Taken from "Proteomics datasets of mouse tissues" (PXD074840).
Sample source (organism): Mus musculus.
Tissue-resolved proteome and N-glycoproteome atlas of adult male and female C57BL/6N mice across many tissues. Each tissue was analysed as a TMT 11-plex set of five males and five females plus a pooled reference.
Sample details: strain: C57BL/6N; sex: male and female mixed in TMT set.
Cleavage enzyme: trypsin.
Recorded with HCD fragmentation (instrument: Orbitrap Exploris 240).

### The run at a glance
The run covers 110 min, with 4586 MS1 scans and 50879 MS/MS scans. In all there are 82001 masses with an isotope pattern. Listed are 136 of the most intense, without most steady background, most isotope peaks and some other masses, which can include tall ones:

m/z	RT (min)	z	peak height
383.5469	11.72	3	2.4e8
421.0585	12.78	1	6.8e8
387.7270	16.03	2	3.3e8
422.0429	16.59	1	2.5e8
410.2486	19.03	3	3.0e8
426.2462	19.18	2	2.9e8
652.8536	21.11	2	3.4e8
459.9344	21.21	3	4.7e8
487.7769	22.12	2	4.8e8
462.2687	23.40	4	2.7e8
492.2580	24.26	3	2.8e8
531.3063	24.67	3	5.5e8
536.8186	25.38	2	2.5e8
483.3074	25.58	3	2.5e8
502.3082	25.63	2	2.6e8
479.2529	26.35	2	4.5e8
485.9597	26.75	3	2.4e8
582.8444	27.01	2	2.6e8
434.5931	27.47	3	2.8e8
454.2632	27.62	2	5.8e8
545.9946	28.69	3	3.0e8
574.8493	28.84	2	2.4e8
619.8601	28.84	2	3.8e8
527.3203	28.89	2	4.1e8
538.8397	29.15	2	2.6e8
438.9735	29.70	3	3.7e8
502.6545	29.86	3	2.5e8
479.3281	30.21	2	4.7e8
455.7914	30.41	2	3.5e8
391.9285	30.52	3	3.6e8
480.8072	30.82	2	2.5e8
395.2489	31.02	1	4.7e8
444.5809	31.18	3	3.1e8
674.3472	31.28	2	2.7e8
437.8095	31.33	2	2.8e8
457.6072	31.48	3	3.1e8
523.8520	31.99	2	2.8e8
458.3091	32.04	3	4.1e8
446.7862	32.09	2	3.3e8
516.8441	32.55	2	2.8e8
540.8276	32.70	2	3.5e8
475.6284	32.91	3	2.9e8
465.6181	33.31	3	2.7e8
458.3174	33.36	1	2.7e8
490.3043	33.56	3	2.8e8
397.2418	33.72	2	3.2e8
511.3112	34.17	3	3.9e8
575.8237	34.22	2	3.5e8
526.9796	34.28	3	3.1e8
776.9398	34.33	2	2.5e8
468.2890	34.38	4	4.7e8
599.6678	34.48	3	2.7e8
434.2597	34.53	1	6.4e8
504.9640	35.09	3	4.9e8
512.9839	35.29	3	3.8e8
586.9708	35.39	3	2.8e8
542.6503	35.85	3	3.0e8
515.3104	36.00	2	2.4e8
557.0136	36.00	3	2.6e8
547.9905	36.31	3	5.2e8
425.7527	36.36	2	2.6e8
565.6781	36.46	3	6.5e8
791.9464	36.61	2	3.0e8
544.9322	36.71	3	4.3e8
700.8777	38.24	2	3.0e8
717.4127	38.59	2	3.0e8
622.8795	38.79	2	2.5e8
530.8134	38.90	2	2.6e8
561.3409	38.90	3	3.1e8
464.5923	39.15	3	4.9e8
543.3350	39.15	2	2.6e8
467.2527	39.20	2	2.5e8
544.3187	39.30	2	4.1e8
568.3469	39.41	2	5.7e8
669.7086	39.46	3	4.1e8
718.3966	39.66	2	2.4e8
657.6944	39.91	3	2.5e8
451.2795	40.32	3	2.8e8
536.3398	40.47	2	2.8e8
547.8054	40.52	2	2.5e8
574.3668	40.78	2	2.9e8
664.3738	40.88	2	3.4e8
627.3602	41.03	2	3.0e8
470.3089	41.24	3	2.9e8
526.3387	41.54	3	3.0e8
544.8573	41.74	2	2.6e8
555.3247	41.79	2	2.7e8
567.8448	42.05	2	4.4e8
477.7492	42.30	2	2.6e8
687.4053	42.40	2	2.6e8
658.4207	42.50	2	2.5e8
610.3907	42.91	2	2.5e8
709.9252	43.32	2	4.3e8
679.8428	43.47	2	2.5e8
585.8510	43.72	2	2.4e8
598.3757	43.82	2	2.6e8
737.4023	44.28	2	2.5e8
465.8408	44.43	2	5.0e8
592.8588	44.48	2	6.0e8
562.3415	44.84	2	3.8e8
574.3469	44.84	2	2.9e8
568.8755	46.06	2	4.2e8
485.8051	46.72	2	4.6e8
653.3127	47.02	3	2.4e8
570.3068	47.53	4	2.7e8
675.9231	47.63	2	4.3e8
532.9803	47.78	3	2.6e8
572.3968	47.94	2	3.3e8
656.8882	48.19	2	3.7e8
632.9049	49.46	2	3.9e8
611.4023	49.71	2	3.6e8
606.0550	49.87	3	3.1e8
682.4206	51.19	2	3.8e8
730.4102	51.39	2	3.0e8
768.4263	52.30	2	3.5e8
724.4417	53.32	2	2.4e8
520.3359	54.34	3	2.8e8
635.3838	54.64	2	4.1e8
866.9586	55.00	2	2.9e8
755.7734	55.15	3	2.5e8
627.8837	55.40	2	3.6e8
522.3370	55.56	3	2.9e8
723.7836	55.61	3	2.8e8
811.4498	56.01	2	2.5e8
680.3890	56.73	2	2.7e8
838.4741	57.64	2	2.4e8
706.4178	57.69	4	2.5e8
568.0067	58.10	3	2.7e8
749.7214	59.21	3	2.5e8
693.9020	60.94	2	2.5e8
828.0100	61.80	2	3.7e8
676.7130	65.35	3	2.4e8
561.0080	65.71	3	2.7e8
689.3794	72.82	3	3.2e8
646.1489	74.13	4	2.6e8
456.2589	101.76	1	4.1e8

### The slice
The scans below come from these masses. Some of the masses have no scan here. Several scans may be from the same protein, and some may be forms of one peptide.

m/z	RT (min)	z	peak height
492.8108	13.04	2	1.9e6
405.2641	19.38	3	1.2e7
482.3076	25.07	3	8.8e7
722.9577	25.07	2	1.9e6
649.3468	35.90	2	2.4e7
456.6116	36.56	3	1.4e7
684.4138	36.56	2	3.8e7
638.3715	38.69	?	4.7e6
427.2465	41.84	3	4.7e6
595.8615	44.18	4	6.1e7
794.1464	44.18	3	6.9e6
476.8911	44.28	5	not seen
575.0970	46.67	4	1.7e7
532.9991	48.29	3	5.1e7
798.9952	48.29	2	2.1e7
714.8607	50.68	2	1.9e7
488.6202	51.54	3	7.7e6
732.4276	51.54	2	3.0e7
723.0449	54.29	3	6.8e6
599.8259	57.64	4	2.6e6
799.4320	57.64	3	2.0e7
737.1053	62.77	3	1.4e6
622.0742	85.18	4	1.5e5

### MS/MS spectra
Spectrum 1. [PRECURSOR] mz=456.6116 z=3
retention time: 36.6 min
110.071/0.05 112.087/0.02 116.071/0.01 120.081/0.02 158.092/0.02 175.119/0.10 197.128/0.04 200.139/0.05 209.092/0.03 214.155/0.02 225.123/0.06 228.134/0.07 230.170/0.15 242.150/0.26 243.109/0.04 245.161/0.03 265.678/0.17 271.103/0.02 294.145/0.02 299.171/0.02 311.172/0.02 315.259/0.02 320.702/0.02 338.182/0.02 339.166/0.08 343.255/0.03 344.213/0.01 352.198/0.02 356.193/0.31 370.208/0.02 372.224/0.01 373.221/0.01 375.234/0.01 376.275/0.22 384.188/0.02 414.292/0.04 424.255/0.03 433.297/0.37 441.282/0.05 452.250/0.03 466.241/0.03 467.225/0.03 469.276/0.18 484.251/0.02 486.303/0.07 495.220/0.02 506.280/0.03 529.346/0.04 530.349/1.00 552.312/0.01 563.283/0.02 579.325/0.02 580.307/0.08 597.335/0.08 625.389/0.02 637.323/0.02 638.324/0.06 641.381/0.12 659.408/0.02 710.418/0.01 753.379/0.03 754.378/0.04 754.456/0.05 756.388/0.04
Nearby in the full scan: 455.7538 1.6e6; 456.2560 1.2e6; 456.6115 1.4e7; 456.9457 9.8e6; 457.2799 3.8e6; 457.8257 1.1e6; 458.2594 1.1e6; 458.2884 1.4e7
Fragment assignments:
- 376.275: y1
- 433.297: y2
- 530.349: y3
- 265.678: y3^2
- 242.150: b2
- 356.193: b3
- 469.276: b4
- 597.335: b5
- 710.418: b6
- 641.381: y4-17
- 225.123: b2-17
- 338.182: b3-18
- 339.166: b3-17
- 452.250: b4-17
- 579.325: b5-18
- 580.307: b5-17
- 214.155: a2
- 441.282: a4
- 200.139: int NL-28
- 228.134: int NL
- 243.109: int QN
- 370.208: int QLQ
- 484.251: int QNLQ
- 230.170: intact tag
Best hit: LQNLQLQPGK(tmt)
Posterior probability: 99%

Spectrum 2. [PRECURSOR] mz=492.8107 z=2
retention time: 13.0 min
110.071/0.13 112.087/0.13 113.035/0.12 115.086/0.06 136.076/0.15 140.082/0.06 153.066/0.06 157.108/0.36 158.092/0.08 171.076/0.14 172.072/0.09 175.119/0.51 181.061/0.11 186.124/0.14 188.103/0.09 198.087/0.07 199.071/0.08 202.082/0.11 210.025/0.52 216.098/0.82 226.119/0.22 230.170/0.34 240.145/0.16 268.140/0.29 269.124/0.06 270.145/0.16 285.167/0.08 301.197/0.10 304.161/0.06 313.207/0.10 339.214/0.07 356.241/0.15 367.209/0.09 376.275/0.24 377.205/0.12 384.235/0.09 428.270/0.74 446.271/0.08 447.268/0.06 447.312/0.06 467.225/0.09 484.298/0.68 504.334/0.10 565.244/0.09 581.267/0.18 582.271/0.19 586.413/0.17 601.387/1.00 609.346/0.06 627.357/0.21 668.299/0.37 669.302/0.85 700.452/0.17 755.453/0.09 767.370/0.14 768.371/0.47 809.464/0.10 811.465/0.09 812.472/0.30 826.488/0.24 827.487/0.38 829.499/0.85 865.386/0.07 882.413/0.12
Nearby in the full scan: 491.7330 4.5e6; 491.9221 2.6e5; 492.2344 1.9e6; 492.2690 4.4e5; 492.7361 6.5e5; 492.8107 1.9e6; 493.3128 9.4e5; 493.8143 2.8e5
Fragment assignments:
- 376.275: y1
- 447.312: y2
- 504.334: y3
- 601.387: y4
- 301.197: y4^2
- 700.452: y5
- 285.167: b2
- 384.235: b3
- 609.346: b6
- 268.140: b2-17
- 367.209: b3-17
- 356.241: a3
- 484.298: precursor-17^2
- 226.119: int PGA
- 112.087: imm. R-17
- 230.170: intact tag
Best hit: RQVPGAK(tmt)
Posterior probability: 98%

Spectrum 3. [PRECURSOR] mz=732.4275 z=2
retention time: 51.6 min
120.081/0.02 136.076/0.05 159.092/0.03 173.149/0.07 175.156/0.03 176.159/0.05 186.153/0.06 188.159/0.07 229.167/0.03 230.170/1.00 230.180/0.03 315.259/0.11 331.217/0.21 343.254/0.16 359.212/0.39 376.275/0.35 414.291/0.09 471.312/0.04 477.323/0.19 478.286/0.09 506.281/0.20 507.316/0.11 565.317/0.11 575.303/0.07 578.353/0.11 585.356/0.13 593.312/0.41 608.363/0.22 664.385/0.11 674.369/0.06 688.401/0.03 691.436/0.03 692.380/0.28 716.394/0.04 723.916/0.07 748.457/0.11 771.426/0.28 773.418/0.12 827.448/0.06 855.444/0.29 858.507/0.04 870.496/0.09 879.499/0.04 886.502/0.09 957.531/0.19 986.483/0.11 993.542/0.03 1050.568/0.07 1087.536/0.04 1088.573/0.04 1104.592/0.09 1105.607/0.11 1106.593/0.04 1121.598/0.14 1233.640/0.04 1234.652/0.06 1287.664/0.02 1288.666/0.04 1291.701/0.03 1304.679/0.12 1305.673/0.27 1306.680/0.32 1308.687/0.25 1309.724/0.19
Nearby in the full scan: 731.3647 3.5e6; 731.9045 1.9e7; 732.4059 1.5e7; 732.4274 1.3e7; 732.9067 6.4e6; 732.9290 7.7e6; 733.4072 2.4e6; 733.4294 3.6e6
Fragment assignments:
- 376.275: y1
- 507.316: y2
- 578.353: y3
- 691.436: y4
- 748.457: y5
- 879.499: y6
- 993.542: y7
- 1050.568: y8
- 1121.598: y9
- 343.254: b1
- 414.291: b2
- 471.312: b3
- 585.356: b4
- 716.394: b5
- 773.418: b6
- 886.502: b7
- 957.531: b8
- 1088.573: b9
- 315.259: a1
- 688.401: a5
- 858.507: a7
- 723.916: precursor-17^2
- 230.170: intact tag
Best hit: (tmt)-IAGNMGLAMK(tmt)
Posterior probability: 99%
Likely co-fragmented peptide: (tmt)-EFSVYMTK(tmt)/2 at m/z 731.90, with y2 477.323, b2 506.281, b3 593.312, y3 608.363, b4 692.380, y4 771.426, b5 855.444, y5 870.496, b6 986.483, b7 1087.536, y7 1104.592

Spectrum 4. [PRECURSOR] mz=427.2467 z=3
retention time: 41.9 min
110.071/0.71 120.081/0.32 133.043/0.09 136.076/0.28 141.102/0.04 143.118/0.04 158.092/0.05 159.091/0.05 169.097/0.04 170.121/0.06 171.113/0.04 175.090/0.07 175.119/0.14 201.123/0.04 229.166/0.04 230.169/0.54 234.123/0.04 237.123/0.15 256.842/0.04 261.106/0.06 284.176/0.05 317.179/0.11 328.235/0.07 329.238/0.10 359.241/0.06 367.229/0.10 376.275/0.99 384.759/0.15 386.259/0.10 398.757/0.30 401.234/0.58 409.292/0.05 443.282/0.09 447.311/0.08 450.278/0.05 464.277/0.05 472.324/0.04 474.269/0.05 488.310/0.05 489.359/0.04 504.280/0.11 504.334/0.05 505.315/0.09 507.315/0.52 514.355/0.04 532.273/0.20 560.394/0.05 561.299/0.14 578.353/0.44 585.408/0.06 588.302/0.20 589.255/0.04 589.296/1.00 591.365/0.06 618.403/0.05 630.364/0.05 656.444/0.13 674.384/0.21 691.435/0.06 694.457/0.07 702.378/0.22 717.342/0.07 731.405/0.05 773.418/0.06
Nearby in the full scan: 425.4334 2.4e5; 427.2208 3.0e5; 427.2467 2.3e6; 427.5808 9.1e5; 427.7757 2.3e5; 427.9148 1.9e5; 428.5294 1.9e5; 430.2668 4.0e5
Against scan 3, this peptide measures about 184.12 Da lighter. Recurring here: that scan's y1, y2, y3 and y4. Moved by the same mass: scan 3's b4 to 401.234 (b2 here), b5 to 532.273 (b3 here), b6 to 589.296 (b4 here), b7 to 702.378 (b5 here), b8 to 773.418 (b6 here).
Fragment assignments:
- 376.275: y1
- 507.315: y2
- 578.353: y3
- 691.435: y4
- 401.234: b2
- 532.273: b3
- 589.296: b4
- 702.378: b5
- 773.418: b6
- 504.280: a3
- 561.299: a4
- 674.384: a5
- 143.118: int GL-28
- 171.113: int GL
- 230.169: intact tag
Best hit: (tmt)-GNMGLAMK(tmt)
Posterior probability: 99%

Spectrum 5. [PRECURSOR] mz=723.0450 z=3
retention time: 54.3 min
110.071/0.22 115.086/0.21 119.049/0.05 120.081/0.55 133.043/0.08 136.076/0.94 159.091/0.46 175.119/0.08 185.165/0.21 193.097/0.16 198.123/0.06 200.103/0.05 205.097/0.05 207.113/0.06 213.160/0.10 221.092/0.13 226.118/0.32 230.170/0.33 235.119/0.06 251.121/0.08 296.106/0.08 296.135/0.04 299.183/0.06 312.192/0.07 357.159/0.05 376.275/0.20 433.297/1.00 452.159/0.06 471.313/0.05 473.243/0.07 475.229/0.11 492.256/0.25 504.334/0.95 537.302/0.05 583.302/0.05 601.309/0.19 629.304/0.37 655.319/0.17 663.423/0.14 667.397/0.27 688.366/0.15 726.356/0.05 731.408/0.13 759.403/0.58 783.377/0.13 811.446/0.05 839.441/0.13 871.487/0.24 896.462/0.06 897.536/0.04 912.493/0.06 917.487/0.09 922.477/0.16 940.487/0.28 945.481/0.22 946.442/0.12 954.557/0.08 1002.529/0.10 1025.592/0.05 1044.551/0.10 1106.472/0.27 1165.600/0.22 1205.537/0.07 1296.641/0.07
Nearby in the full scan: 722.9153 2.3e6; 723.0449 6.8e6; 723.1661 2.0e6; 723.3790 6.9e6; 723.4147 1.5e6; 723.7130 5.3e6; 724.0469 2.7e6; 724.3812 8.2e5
Fragment assignments:
- 376.275: y1
- 433.297: y2
- 504.334: y3
- 667.397: y4
- 871.487: y6
- 1002.529: y7
- 917.487: y15^2
- 221.092: b2
- 629.304: b6
- 726.356: b7
- 839.441: b8
- 940.487: b9
- 1165.600: b11
- 583.302: b11^2
- 1296.641: b12
- 922.477: b9-18
- 193.097: a2
- 601.309: a6
- 811.446: a8
- 912.493: a9
- 198.123: int PQ-28
- 205.097: int FG
- 226.118: int PQ
- 235.119: int HP
- 296.135: int SAH
- 312.192: int PIT
- 357.159: int PQM
- 537.302: int PITPQ
- 110.071: imm. H
- 120.081: imm. F
- 136.076: imm. Y
- 230.170: intact tag
Best hit: YGLSAHPITPQMFGYAGK(tmt)
Posterior probability: 99%

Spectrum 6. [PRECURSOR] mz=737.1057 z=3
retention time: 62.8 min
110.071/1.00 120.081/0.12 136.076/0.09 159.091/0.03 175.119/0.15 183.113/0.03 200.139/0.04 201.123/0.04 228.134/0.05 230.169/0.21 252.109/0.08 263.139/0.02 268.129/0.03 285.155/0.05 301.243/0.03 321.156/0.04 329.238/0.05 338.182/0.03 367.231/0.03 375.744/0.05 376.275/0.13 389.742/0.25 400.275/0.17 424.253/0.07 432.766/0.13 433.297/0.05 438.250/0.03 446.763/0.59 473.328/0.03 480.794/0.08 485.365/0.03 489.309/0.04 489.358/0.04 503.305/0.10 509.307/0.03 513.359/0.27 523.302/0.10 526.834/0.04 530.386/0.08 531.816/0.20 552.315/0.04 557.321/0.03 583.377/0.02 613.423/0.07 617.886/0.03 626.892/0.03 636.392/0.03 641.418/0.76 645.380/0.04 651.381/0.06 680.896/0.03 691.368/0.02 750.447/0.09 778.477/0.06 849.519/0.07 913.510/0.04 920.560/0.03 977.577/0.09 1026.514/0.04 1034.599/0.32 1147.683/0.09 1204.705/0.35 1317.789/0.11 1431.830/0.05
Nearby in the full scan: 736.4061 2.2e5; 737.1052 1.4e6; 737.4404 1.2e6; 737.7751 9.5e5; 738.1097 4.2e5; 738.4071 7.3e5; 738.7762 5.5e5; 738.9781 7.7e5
Fragment assignments:
- 175.119: y1
- 338.182: y2
- 552.315: y4
- 651.381: y5
- 750.447: y6
- 849.519: y7
- 920.560: y8
- 977.577: y9
- 1034.599: y10
- 1147.683: y11
- 1204.705: y12
- 1317.789: y13
- 1431.830: y14
- 329.238: b1
- 400.275: b2
- 513.359: b3
- 641.418: b4
- 778.477: b5
- 389.742: b5^2
- 446.763: b6^2
- 503.305: b7^2
- 531.816: b8^2
- 645.380: b11^2
- 680.896: b12^2
- 321.156: y2-17
- 438.250: b6-17^2
- 523.302: b8-17^2
- 301.243: a1
- 485.365: a3
- 613.423: a4
- 183.113: int VT-18
- 200.139: int NL-28
- 201.123: int VT
- 228.134: int NL
- 252.109: int HN
- 285.155: int NLG
- 110.071: imm. H
- 136.076: imm. Y
- 230.169: intact tag
Best hit: (tmt)-VALQHNLGLGGAVVVTLYR
Posterior probability: 99%

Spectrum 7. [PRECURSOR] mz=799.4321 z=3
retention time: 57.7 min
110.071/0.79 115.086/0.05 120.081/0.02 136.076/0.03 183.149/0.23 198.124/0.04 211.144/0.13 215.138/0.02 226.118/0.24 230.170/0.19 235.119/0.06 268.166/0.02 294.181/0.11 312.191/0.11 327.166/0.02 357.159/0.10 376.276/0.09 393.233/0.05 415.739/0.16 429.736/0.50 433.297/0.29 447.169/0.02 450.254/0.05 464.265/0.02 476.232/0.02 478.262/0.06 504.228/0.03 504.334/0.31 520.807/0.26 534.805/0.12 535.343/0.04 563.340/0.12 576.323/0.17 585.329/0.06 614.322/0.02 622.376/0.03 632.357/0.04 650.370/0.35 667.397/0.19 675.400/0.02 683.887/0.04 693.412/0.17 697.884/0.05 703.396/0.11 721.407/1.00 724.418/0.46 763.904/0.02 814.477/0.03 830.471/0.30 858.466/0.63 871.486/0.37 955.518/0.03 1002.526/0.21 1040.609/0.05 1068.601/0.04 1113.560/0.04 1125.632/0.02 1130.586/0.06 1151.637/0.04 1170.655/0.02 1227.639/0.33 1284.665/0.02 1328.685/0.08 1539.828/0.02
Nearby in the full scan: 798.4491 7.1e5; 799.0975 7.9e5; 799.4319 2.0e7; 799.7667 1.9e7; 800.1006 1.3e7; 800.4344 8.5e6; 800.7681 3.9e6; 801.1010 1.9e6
Compared with scan 5, this peptide measures about 229.16 Da heavier. The peaks in common include that scan's y1, y2, y3, y4, y6 and y7. Moved by the same mass, divided by the ion's charge: that scan's b2 to 450.254, b6 to 858.466, b7 to 955.518, b8 to 1068.601, b11^2 to 697.884.
Fragment assignments:
- 376.276: y1
- 433.297: y2
- 504.334: y3
- 667.397: y4
- 724.418: y5
- 871.486: y6
- 1002.526: y7
- 1130.586: y8
- 1227.639: y9
- 614.322: y9^2
- 1328.685: y10
- 393.233: b1
- 450.254: b2
- 563.340: b3
- 650.370: b4
- 721.407: b5
- 858.466: b6
- 429.736: b6^2
- 955.518: b7
- 478.262: b7^2
- 1068.601: b8
- 534.805: b8^2
- 585.329: b9^2
- 697.884: b11^2
- 1113.560: y8-17
- 632.357: b4-18
- 703.396: b5-18
- 1151.637: b9-18
- 576.323: b9-18^2
- 535.343: a3
- 622.376: a4
- 693.412: a5
- 830.471: a6
- 1040.609: a8
- 183.149: int PI-28
- 198.124: int PQ-28
- 211.144: int PI
- 215.138: int IT
- 226.118: int PQ
- 235.119: int HP
- 294.181: int PIT-18
- 312.191: int PIT
- 327.166: int TPQ
- 357.159: int PQM
- 504.228: int PQMF
- 110.071: imm. H
- 120.081: imm. F
- 136.076: imm. Y
- 230.170: intact tag
Best hit: (tmt)-YGLSAHPITPQMFGYAGK(tmt)
Posterior probability: 99%

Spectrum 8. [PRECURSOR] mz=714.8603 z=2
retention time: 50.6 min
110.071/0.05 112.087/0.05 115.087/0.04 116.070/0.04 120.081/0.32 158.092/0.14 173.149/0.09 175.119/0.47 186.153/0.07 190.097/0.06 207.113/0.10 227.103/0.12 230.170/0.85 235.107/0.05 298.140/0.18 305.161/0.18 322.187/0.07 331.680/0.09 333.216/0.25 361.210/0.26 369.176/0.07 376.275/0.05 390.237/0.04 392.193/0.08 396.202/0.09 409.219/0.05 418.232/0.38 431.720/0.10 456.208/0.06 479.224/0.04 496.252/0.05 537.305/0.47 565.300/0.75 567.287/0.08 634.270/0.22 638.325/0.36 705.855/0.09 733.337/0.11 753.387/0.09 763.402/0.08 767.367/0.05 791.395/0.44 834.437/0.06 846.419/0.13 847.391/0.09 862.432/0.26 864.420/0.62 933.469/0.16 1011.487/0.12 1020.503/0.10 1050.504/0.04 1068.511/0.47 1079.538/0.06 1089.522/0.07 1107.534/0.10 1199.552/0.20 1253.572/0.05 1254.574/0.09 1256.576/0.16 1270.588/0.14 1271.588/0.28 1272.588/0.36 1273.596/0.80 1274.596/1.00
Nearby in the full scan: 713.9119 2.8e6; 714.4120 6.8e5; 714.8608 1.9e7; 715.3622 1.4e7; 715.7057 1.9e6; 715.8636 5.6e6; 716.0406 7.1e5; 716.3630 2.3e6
Fragment assignments:
- 175.119: y1
- 322.187: y2
- 409.219: y3
- 496.252: y4
- 567.287: y5
- 638.325: y6
- 767.367: y7
- 864.420: y8
- 1011.487: y9
- 1068.511: y10
- 361.210: b1
- 418.232: b2
- 565.300: b3
- 791.395: b5
- 862.432: b6
- 933.469: b7
- 1020.503: b8
- 1107.534: b9
- 158.092: y1-17
- 305.161: y2-17
- 392.193: y3-17
- 479.224: y4-17
- 847.391: y8-17
- 1050.504: y10-18
- 1089.522: b9-18
- 333.216: a1
- 390.237: a2
- 537.305: a3
- 763.402: a5
- 834.437: a6
- 1079.538: a9
- 705.855: precursor-18^2
- 207.113: int SF-28
- 227.103: int PE
- 235.107: int SF
- 298.140: int PEA
- 369.176: int PEAA
- 456.208: int PEAAS
- 112.087: imm. R-17
- 120.081: imm. F
- 230.170: intact tag
Best hit: (tmt)-MGFPEAASSFR
Posterior probability: 99%

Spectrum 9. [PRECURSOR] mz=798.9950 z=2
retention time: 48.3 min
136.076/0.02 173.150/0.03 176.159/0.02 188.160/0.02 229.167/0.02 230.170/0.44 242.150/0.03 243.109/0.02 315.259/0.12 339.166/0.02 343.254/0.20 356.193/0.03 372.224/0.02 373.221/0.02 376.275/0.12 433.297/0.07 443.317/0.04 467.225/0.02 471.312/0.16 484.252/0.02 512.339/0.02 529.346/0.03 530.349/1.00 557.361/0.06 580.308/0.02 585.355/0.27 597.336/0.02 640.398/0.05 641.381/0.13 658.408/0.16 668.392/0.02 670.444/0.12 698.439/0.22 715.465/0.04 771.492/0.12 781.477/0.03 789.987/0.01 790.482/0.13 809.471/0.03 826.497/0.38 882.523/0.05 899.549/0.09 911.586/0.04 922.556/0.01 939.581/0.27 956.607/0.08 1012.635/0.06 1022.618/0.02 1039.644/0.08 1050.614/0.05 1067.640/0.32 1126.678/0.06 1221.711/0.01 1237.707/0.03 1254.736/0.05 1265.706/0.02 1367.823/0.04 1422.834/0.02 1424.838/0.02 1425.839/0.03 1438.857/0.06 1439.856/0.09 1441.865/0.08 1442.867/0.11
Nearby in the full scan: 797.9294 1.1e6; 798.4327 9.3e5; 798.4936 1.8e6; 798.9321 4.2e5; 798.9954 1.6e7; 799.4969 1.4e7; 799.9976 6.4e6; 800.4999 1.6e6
Relative to scan 1, the neutral mass is about 229.16 Da heavier. Shared peaks include scan 1's y1, y2 and y3. Moved by the same mass: scan 1's b2 to 471.312, b3 to 585.355, b4 to 698.439, b5 to 826.497, b6 to 939.581.
Fragment assignments:
- 376.275: y1
- 433.297: y2
- 530.349: y3
- 658.408: y4
- 771.492: y5
- 899.549: y6
- 1012.635: y7
- 1126.678: y8
- 1254.736: y9
- 343.254: b1
- 471.312: b2
- 585.355: b3
- 698.439: b4
- 826.497: b5
- 939.581: b6
- 1067.640: b7
- 1221.711: b9
- 512.339: y3-18
- 640.398: y4-18
- 641.381: y4-17
- 882.523: y6-17
- 1237.707: y9-17
- 809.471: b5-17
- 922.556: b6-17
- 1050.614: b7-17
- 315.259: a1
- 443.317: a2
- 557.361: a3
- 670.444: a4
- 911.586: a6
- 1039.644: a7
- 789.987: precursor-18^2
- 790.482: precursor-17^2
- 242.150: int LQ
- 243.109: int QN
- 356.193: int QNL
- 484.252: int QNLQ
- 230.170: intact tag
Best hit: (tmt)-LQNLQLQPGK(tmt)
Posterior probability: 99%

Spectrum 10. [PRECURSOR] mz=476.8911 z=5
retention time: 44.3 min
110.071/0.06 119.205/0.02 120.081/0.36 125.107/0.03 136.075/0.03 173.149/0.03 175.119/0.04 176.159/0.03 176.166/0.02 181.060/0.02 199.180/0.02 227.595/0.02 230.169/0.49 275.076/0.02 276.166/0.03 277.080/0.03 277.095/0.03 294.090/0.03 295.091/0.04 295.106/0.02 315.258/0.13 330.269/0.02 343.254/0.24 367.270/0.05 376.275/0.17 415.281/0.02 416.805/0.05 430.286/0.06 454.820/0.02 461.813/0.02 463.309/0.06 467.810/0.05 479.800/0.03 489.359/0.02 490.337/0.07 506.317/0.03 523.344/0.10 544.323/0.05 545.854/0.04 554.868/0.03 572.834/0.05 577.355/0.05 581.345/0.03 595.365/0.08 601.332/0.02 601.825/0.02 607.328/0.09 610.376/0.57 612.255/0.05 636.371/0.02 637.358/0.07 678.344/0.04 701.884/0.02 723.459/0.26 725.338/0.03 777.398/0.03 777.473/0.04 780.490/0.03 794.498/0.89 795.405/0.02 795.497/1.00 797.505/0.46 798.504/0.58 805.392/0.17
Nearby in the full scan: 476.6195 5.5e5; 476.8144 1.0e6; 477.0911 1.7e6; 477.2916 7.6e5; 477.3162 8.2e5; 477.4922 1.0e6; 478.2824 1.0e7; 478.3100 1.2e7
Fragment assignments:
- 376.275: y1
- 367.270: y2^2
- 416.805: y3^2
- 490.337: y4^2
- 415.281: b3^2
- 479.800: b4^2
- 544.323: b5^2
- 572.834: b6^2
- 637.358: b7^2
- 545.854: y5-17^2
- 610.376: y6-17^2
- 120.081: imm. F
- 230.169: intact tag
Best hit: (tmt)-K(tmt)LEEEGEQFVK(tmt)K(tmt)
Posterior probability: 98%

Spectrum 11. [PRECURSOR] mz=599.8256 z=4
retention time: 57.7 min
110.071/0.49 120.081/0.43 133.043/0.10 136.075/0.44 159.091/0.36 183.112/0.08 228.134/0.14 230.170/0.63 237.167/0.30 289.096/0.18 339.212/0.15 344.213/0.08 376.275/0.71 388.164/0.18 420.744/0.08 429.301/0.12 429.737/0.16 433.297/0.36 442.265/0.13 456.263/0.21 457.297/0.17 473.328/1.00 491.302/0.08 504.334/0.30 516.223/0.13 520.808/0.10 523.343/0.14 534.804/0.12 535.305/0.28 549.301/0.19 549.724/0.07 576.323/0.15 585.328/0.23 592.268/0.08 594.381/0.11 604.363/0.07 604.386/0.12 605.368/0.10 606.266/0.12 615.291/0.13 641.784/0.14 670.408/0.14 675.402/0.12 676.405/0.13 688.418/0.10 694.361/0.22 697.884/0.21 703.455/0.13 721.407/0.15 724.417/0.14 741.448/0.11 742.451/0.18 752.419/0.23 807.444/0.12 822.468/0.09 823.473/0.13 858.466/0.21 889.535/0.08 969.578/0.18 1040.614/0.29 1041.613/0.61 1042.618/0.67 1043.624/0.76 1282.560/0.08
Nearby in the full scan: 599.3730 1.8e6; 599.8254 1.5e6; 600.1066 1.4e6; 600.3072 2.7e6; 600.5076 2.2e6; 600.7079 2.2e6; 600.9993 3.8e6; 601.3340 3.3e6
The same neutral mass as scan 7, at another charge and at about the same time. Recurring here: that scan's b6^2, b8^2, b9^2, b11^2, y1, y2, y3 and y5.
Fragment assignments:
- 376.275: y1
- 433.297: y2
- 504.334: y3
- 724.417: y5
- 721.407: b5
- 858.466: b6
- 429.737: b6^2
- 534.804: b8^2
- 585.328: b9^2
- 697.884: b11^2
- 576.323: b9-18^2
- 110.071: imm. H
- 120.081: imm. F
- 136.075: imm. Y
- 230.170: intact tag
Best hit: (tmt)-YGLSAHPITPQMFGYAGK(tmt)
Posterior probability: 99%

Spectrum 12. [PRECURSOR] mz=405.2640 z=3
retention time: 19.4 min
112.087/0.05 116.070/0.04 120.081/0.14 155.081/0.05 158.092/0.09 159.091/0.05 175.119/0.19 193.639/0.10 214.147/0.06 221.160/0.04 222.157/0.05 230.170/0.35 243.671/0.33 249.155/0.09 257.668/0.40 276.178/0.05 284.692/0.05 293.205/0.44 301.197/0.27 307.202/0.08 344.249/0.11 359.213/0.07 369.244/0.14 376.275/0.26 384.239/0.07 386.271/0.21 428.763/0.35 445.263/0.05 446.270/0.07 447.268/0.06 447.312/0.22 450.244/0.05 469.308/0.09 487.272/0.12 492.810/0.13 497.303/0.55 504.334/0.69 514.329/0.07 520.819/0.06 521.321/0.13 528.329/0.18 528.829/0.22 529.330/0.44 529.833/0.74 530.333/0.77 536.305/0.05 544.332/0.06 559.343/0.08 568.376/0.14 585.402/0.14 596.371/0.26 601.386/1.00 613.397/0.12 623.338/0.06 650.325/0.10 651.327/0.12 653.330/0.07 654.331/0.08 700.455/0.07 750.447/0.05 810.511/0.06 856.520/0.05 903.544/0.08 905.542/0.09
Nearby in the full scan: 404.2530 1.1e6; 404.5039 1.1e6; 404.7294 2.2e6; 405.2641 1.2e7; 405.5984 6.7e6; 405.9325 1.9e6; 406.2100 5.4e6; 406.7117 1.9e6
Against scan 2, the neutral mass is about 229.16 Da heavier. The peaks in common include scan 2's y1, y2, y3, y4, y4^2 and y5. Moved by the same mass: that scan's b2 to 514.329, b3 to 613.397.
Fragment assignments:
- 376.275: y1
- 447.312: y2
- 504.334: y3
- 601.386: y4
- 301.197: y4^2
- 700.455: y5
- 386.271: b1
- 193.639: b1^2
- 514.329: b2
- 257.668: b2^2
- 613.397: b3
- 307.202: b3^2
- 384.239: b5^2
- 497.303: b2-17
- 249.155: b2-17^2
- 596.371: b3-17
- 750.447: b5-17
- 585.402: a3
- 155.081: int PG
- 112.087: imm. R-17
- 230.170: intact tag
Best hit: (tmt)-RQVPGAK(tmt)
Posterior probability: 99%

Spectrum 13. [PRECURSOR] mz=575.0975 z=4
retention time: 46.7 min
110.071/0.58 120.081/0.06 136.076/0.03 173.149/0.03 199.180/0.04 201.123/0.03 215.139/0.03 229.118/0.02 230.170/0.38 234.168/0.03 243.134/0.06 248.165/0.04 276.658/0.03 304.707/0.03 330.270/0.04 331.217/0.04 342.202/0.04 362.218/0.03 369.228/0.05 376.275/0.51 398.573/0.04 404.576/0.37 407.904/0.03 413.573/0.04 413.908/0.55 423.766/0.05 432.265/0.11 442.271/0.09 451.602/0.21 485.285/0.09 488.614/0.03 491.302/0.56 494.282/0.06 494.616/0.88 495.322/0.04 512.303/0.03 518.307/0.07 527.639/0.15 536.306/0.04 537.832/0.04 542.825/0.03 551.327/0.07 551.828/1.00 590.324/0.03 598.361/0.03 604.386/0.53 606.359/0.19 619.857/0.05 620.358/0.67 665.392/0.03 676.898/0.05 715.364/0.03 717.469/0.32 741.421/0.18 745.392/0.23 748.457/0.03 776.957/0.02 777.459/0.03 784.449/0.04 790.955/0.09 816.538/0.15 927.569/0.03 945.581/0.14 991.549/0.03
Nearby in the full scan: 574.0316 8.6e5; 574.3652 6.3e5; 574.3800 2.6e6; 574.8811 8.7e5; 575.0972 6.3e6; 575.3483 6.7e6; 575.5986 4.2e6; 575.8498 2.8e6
Fragment assignments:
- 376.275: y1
- 491.302: y2
- 604.386: y3
- 717.469: y4
- 816.538: y5
- 945.581: y6
- 598.361: y8^2
- 331.217: b1
- 432.265: b2
- 745.392: b5
- 551.828: b6^2
- 620.358: b7^2
- 413.908: b7^3
- 676.898: b8^2
- 451.602: b8^3
- 741.421: b9^2
- 494.616: b9^3
- 790.955: b10^2
- 527.639: b10^3
- 927.569: y6-18
- 542.825: b6-18^2
- 201.123: int EV-28
- 215.139: int IE-28
- 229.118: int EV
- 243.134: int IE
- 342.202: int IEV
- 495.322: int K(tmt)H
- 110.071: imm. H
- 230.170: intact tag
Best hit: (tmt)-TTPTDK(tmt)HIEVLIDK(tmt)
Posterior probability: 99%

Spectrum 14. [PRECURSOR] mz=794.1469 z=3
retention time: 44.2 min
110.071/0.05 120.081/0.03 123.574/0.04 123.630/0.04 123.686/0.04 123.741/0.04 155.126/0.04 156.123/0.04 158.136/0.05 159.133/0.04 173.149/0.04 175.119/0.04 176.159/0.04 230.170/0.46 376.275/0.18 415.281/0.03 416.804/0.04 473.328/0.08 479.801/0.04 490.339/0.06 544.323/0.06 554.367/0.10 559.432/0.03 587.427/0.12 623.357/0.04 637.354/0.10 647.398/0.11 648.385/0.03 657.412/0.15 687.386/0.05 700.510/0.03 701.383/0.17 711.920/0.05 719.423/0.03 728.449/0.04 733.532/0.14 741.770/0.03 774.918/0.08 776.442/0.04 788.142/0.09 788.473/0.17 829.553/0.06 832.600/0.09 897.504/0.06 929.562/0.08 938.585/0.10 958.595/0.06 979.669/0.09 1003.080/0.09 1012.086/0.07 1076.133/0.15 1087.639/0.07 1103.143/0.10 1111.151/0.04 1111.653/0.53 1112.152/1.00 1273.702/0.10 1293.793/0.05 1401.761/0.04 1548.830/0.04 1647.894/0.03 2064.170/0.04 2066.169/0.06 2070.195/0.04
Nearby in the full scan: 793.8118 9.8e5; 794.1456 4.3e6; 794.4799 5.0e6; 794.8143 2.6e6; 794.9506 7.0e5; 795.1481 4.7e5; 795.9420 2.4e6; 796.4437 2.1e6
Same neutral mass as scan 10, at another charge and at about the same time. Recurring here: scan 10's b3^2, b4^2, b5^2, b7^2, y1, y3^2 and y4^2.
Fragment assignments:
- 376.275: y1
- 733.532: y2
- 832.600: y3
- 416.804: y3^2
- 979.669: y4
- 490.339: y4^2
- 554.367: y5^2
- 1293.793: y7
- 647.398: y7^2
- 711.920: y8^2
- 776.442: y9^2
- 897.504: y11^2
- 587.427: b1
- 700.510: b2
- 829.553: b3
- 415.281: b3^2
- 958.595: b4
- 479.801: b4^2
- 1087.639: b5
- 544.323: b5^2
- 1273.702: b7
- 637.354: b7^2
- 1401.761: b8
- 701.383: b8^2
- 1548.830: b9
- 774.918: b9^2
- 1647.894: b10
- 1003.080: b11^2
- 559.432: a1
- 788.142: precursor-18^3
- 788.473: precursor-17^3
- 120.081: imm. F
- 230.170: intact tag
Best hit: (tmt)-K(tmt)LEEEGEQFVK(tmt)K(tmt)
Posterior probability: 99%

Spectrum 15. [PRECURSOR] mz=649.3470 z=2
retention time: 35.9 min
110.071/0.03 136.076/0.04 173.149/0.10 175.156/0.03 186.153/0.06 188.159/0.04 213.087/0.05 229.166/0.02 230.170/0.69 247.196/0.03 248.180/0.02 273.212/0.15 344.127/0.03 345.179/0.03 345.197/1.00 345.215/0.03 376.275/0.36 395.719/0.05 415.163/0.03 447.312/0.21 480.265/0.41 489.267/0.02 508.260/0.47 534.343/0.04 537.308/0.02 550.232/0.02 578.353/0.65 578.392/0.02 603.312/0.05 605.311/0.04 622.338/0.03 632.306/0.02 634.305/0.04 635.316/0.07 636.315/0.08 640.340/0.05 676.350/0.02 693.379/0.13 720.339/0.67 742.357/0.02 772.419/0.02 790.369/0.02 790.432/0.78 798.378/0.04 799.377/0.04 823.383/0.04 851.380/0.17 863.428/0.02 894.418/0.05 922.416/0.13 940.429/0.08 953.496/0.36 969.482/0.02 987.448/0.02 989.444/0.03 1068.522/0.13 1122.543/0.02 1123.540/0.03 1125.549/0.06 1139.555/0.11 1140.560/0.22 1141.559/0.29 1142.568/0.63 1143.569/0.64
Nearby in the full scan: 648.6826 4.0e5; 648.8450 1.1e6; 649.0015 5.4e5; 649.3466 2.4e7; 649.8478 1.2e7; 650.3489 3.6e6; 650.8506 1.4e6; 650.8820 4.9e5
Fragment assignments:
- 376.275: y1
- 447.312: y2
- 578.353: y3
- 693.379: y4
- 790.432: y5
- 395.719: y5^2
- 953.496: y6
- 345.197: b1
- 508.260: b2
- 605.311: b3
- 720.339: b4
- 851.380: b5
- 922.416: b6
- 676.350: y4-17
- 772.419: y5-18
- 480.265: a2
- 823.383: a5
- 894.418: a6
- 640.340: precursor-18^2
- 213.087: int PD
- 344.127: int PDM
- 415.163: int PDMA
- 136.076: imm. Y
- 230.170: intact tag
Best hit: (tmt)-DYPDMAK(tmt)
Posterior probability: 99%

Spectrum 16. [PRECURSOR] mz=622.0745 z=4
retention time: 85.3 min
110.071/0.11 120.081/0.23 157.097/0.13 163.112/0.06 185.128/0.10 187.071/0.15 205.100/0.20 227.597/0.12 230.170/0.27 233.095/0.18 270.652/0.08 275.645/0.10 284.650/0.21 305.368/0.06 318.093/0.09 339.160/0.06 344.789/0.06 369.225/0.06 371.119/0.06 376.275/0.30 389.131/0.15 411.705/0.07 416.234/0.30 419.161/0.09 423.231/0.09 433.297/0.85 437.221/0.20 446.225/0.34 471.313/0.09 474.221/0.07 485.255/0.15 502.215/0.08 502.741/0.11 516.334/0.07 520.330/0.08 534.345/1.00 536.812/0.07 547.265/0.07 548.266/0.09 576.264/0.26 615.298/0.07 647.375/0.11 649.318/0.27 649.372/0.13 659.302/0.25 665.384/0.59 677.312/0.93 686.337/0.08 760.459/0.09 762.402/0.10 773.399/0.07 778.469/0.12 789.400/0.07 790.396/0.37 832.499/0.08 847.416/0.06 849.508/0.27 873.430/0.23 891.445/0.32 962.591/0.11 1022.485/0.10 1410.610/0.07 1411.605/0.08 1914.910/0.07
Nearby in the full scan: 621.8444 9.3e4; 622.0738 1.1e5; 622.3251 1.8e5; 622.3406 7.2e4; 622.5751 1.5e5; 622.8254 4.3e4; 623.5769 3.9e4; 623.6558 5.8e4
Fragment assignments:
- 376.275: y1
- 433.297: y2
- 534.345: y3
- 665.384: y4
- 778.469: y5
- 849.508: y6
- 962.591: y7
- 416.234: b2
- 576.264: b3
- 677.312: b4
- 790.396: b5
- 891.445: b6
- 1022.485: b7
- 1410.610: b11
- 516.334: y3-18
- 647.375: y4-18
- 760.459: y5-18
- 659.302: b4-18
- 873.430: b6-18
- 548.266: a3
- 649.318: a4
- 762.402: a5
- 185.128: int LA
- 187.071: int AD
- 205.100: int TM-28
- 233.095: int TM
- 318.093: int DSD
- 389.131: int ADSD
- 419.161: int TMAD
- 230.170: intact tag
- 1411.605: b11 M+1
Best hit: (tmt)-ADC(cam)TITMADSDLLALMTGK(tmt)
Posterior probability: 99%

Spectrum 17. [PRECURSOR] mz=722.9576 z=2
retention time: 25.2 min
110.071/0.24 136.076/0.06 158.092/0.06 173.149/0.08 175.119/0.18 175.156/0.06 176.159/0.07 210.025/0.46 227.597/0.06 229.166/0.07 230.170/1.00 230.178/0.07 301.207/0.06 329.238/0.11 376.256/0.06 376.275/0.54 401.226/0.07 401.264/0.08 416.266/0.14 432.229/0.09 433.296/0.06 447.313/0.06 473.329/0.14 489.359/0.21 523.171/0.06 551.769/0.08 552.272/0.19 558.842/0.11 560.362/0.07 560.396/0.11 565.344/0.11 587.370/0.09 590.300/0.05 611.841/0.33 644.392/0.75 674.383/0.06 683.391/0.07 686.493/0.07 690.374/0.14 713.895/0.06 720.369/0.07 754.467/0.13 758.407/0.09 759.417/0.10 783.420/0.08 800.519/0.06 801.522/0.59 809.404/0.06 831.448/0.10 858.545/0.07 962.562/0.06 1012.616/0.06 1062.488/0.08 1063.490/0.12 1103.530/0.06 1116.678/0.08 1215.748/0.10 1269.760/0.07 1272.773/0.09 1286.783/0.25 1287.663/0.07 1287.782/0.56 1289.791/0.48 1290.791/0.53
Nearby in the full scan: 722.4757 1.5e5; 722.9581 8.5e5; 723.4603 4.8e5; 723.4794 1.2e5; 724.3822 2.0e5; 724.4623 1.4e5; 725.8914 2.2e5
Fragment assignments:
- 376.275: y1
- 433.296: y2
- 587.370: y4
- 644.392: y5
- 759.417: y6
- 1116.678: y7
- 558.842: y7^2
- 329.238: b1
- 686.493: b2
- 801.522: b3
- 858.545: b4
- 1012.616: b6
- 416.266: y2-17
- 230.170: intact tag
Best hit: (tmt)-VK(tmt)DGPGGK(tmt)
Posterior probability: 99%

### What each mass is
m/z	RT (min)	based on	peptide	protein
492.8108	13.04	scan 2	RQVPGAK(tmt)	Scp2
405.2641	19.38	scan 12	(tmt)-RQVPGAK(tmt)	Scp2
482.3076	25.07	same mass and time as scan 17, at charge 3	(tmt)-VK(tmt)DGPGGK(tmt)	Scp2
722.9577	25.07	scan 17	(tmt)-VK(tmt)DGPGGK(tmt)	Scp2
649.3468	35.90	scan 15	(tmt)-DYPDMAK(tmt)	Scp2
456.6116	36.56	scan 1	LQNLQLQPGK(tmt)	Scp2
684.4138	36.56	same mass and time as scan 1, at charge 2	LQNLQLQPGK(tmt)	Scp2
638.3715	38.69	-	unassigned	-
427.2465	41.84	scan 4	(tmt)-GNMGLAMK(tmt)	Scp2
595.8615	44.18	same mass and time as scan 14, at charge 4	(tmt)-K(tmt)LEEEGEQFVK(tmt)K(tmt)	Scp2
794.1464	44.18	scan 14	(tmt)-K(tmt)LEEEGEQFVK(tmt)K(tmt)	Scp2
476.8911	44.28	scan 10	(tmt)-K(tmt)LEEEGEQFVK(tmt)K(tmt)	Scp2
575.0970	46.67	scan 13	(tmt)-TTPTDK(tmt)HIEVLIDK(tmt)	Scp2
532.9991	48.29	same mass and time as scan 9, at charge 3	(tmt)-LQNLQLQPGK(tmt)	Scp2
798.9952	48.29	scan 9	(tmt)-LQNLQLQPGK(tmt)	Scp2
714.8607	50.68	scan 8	(tmt)-MGFPEAASSFR	Scp2
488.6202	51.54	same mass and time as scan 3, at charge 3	(tmt)-IAGNMGLAMK(tmt)	Scp2
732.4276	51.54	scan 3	(tmt)-IAGNMGLAMK(tmt)	Scp2
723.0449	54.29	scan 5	YGLSAHPITPQMFGYAGK(tmt)	Scp2
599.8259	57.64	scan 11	(tmt)-YGLSAHPITPQMFGYAGK(tmt)	Scp2
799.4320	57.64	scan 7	(tmt)-YGLSAHPITPQMFGYAGK(tmt)	Scp2
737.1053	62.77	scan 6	(tmt)-VALQHNLGLGGAVVVTLYR	Scp2
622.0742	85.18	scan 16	(tmt)-ADC(cam)TITMADSDLLALMTGK(tmt)	Scp2

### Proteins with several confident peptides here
- Scans 1, 2, 3, 4, 5, 6, 7, 8, 9, 10, 11, 12, 13, 14, 15, 16 and 17: 12 peptides of Sterol carrier protein 2 (Scp2, P32020). These scans cover residues 34-40, 137-168, 379-415, 443-454, 463-470, 493-511 and 525-544 of its 547 residues.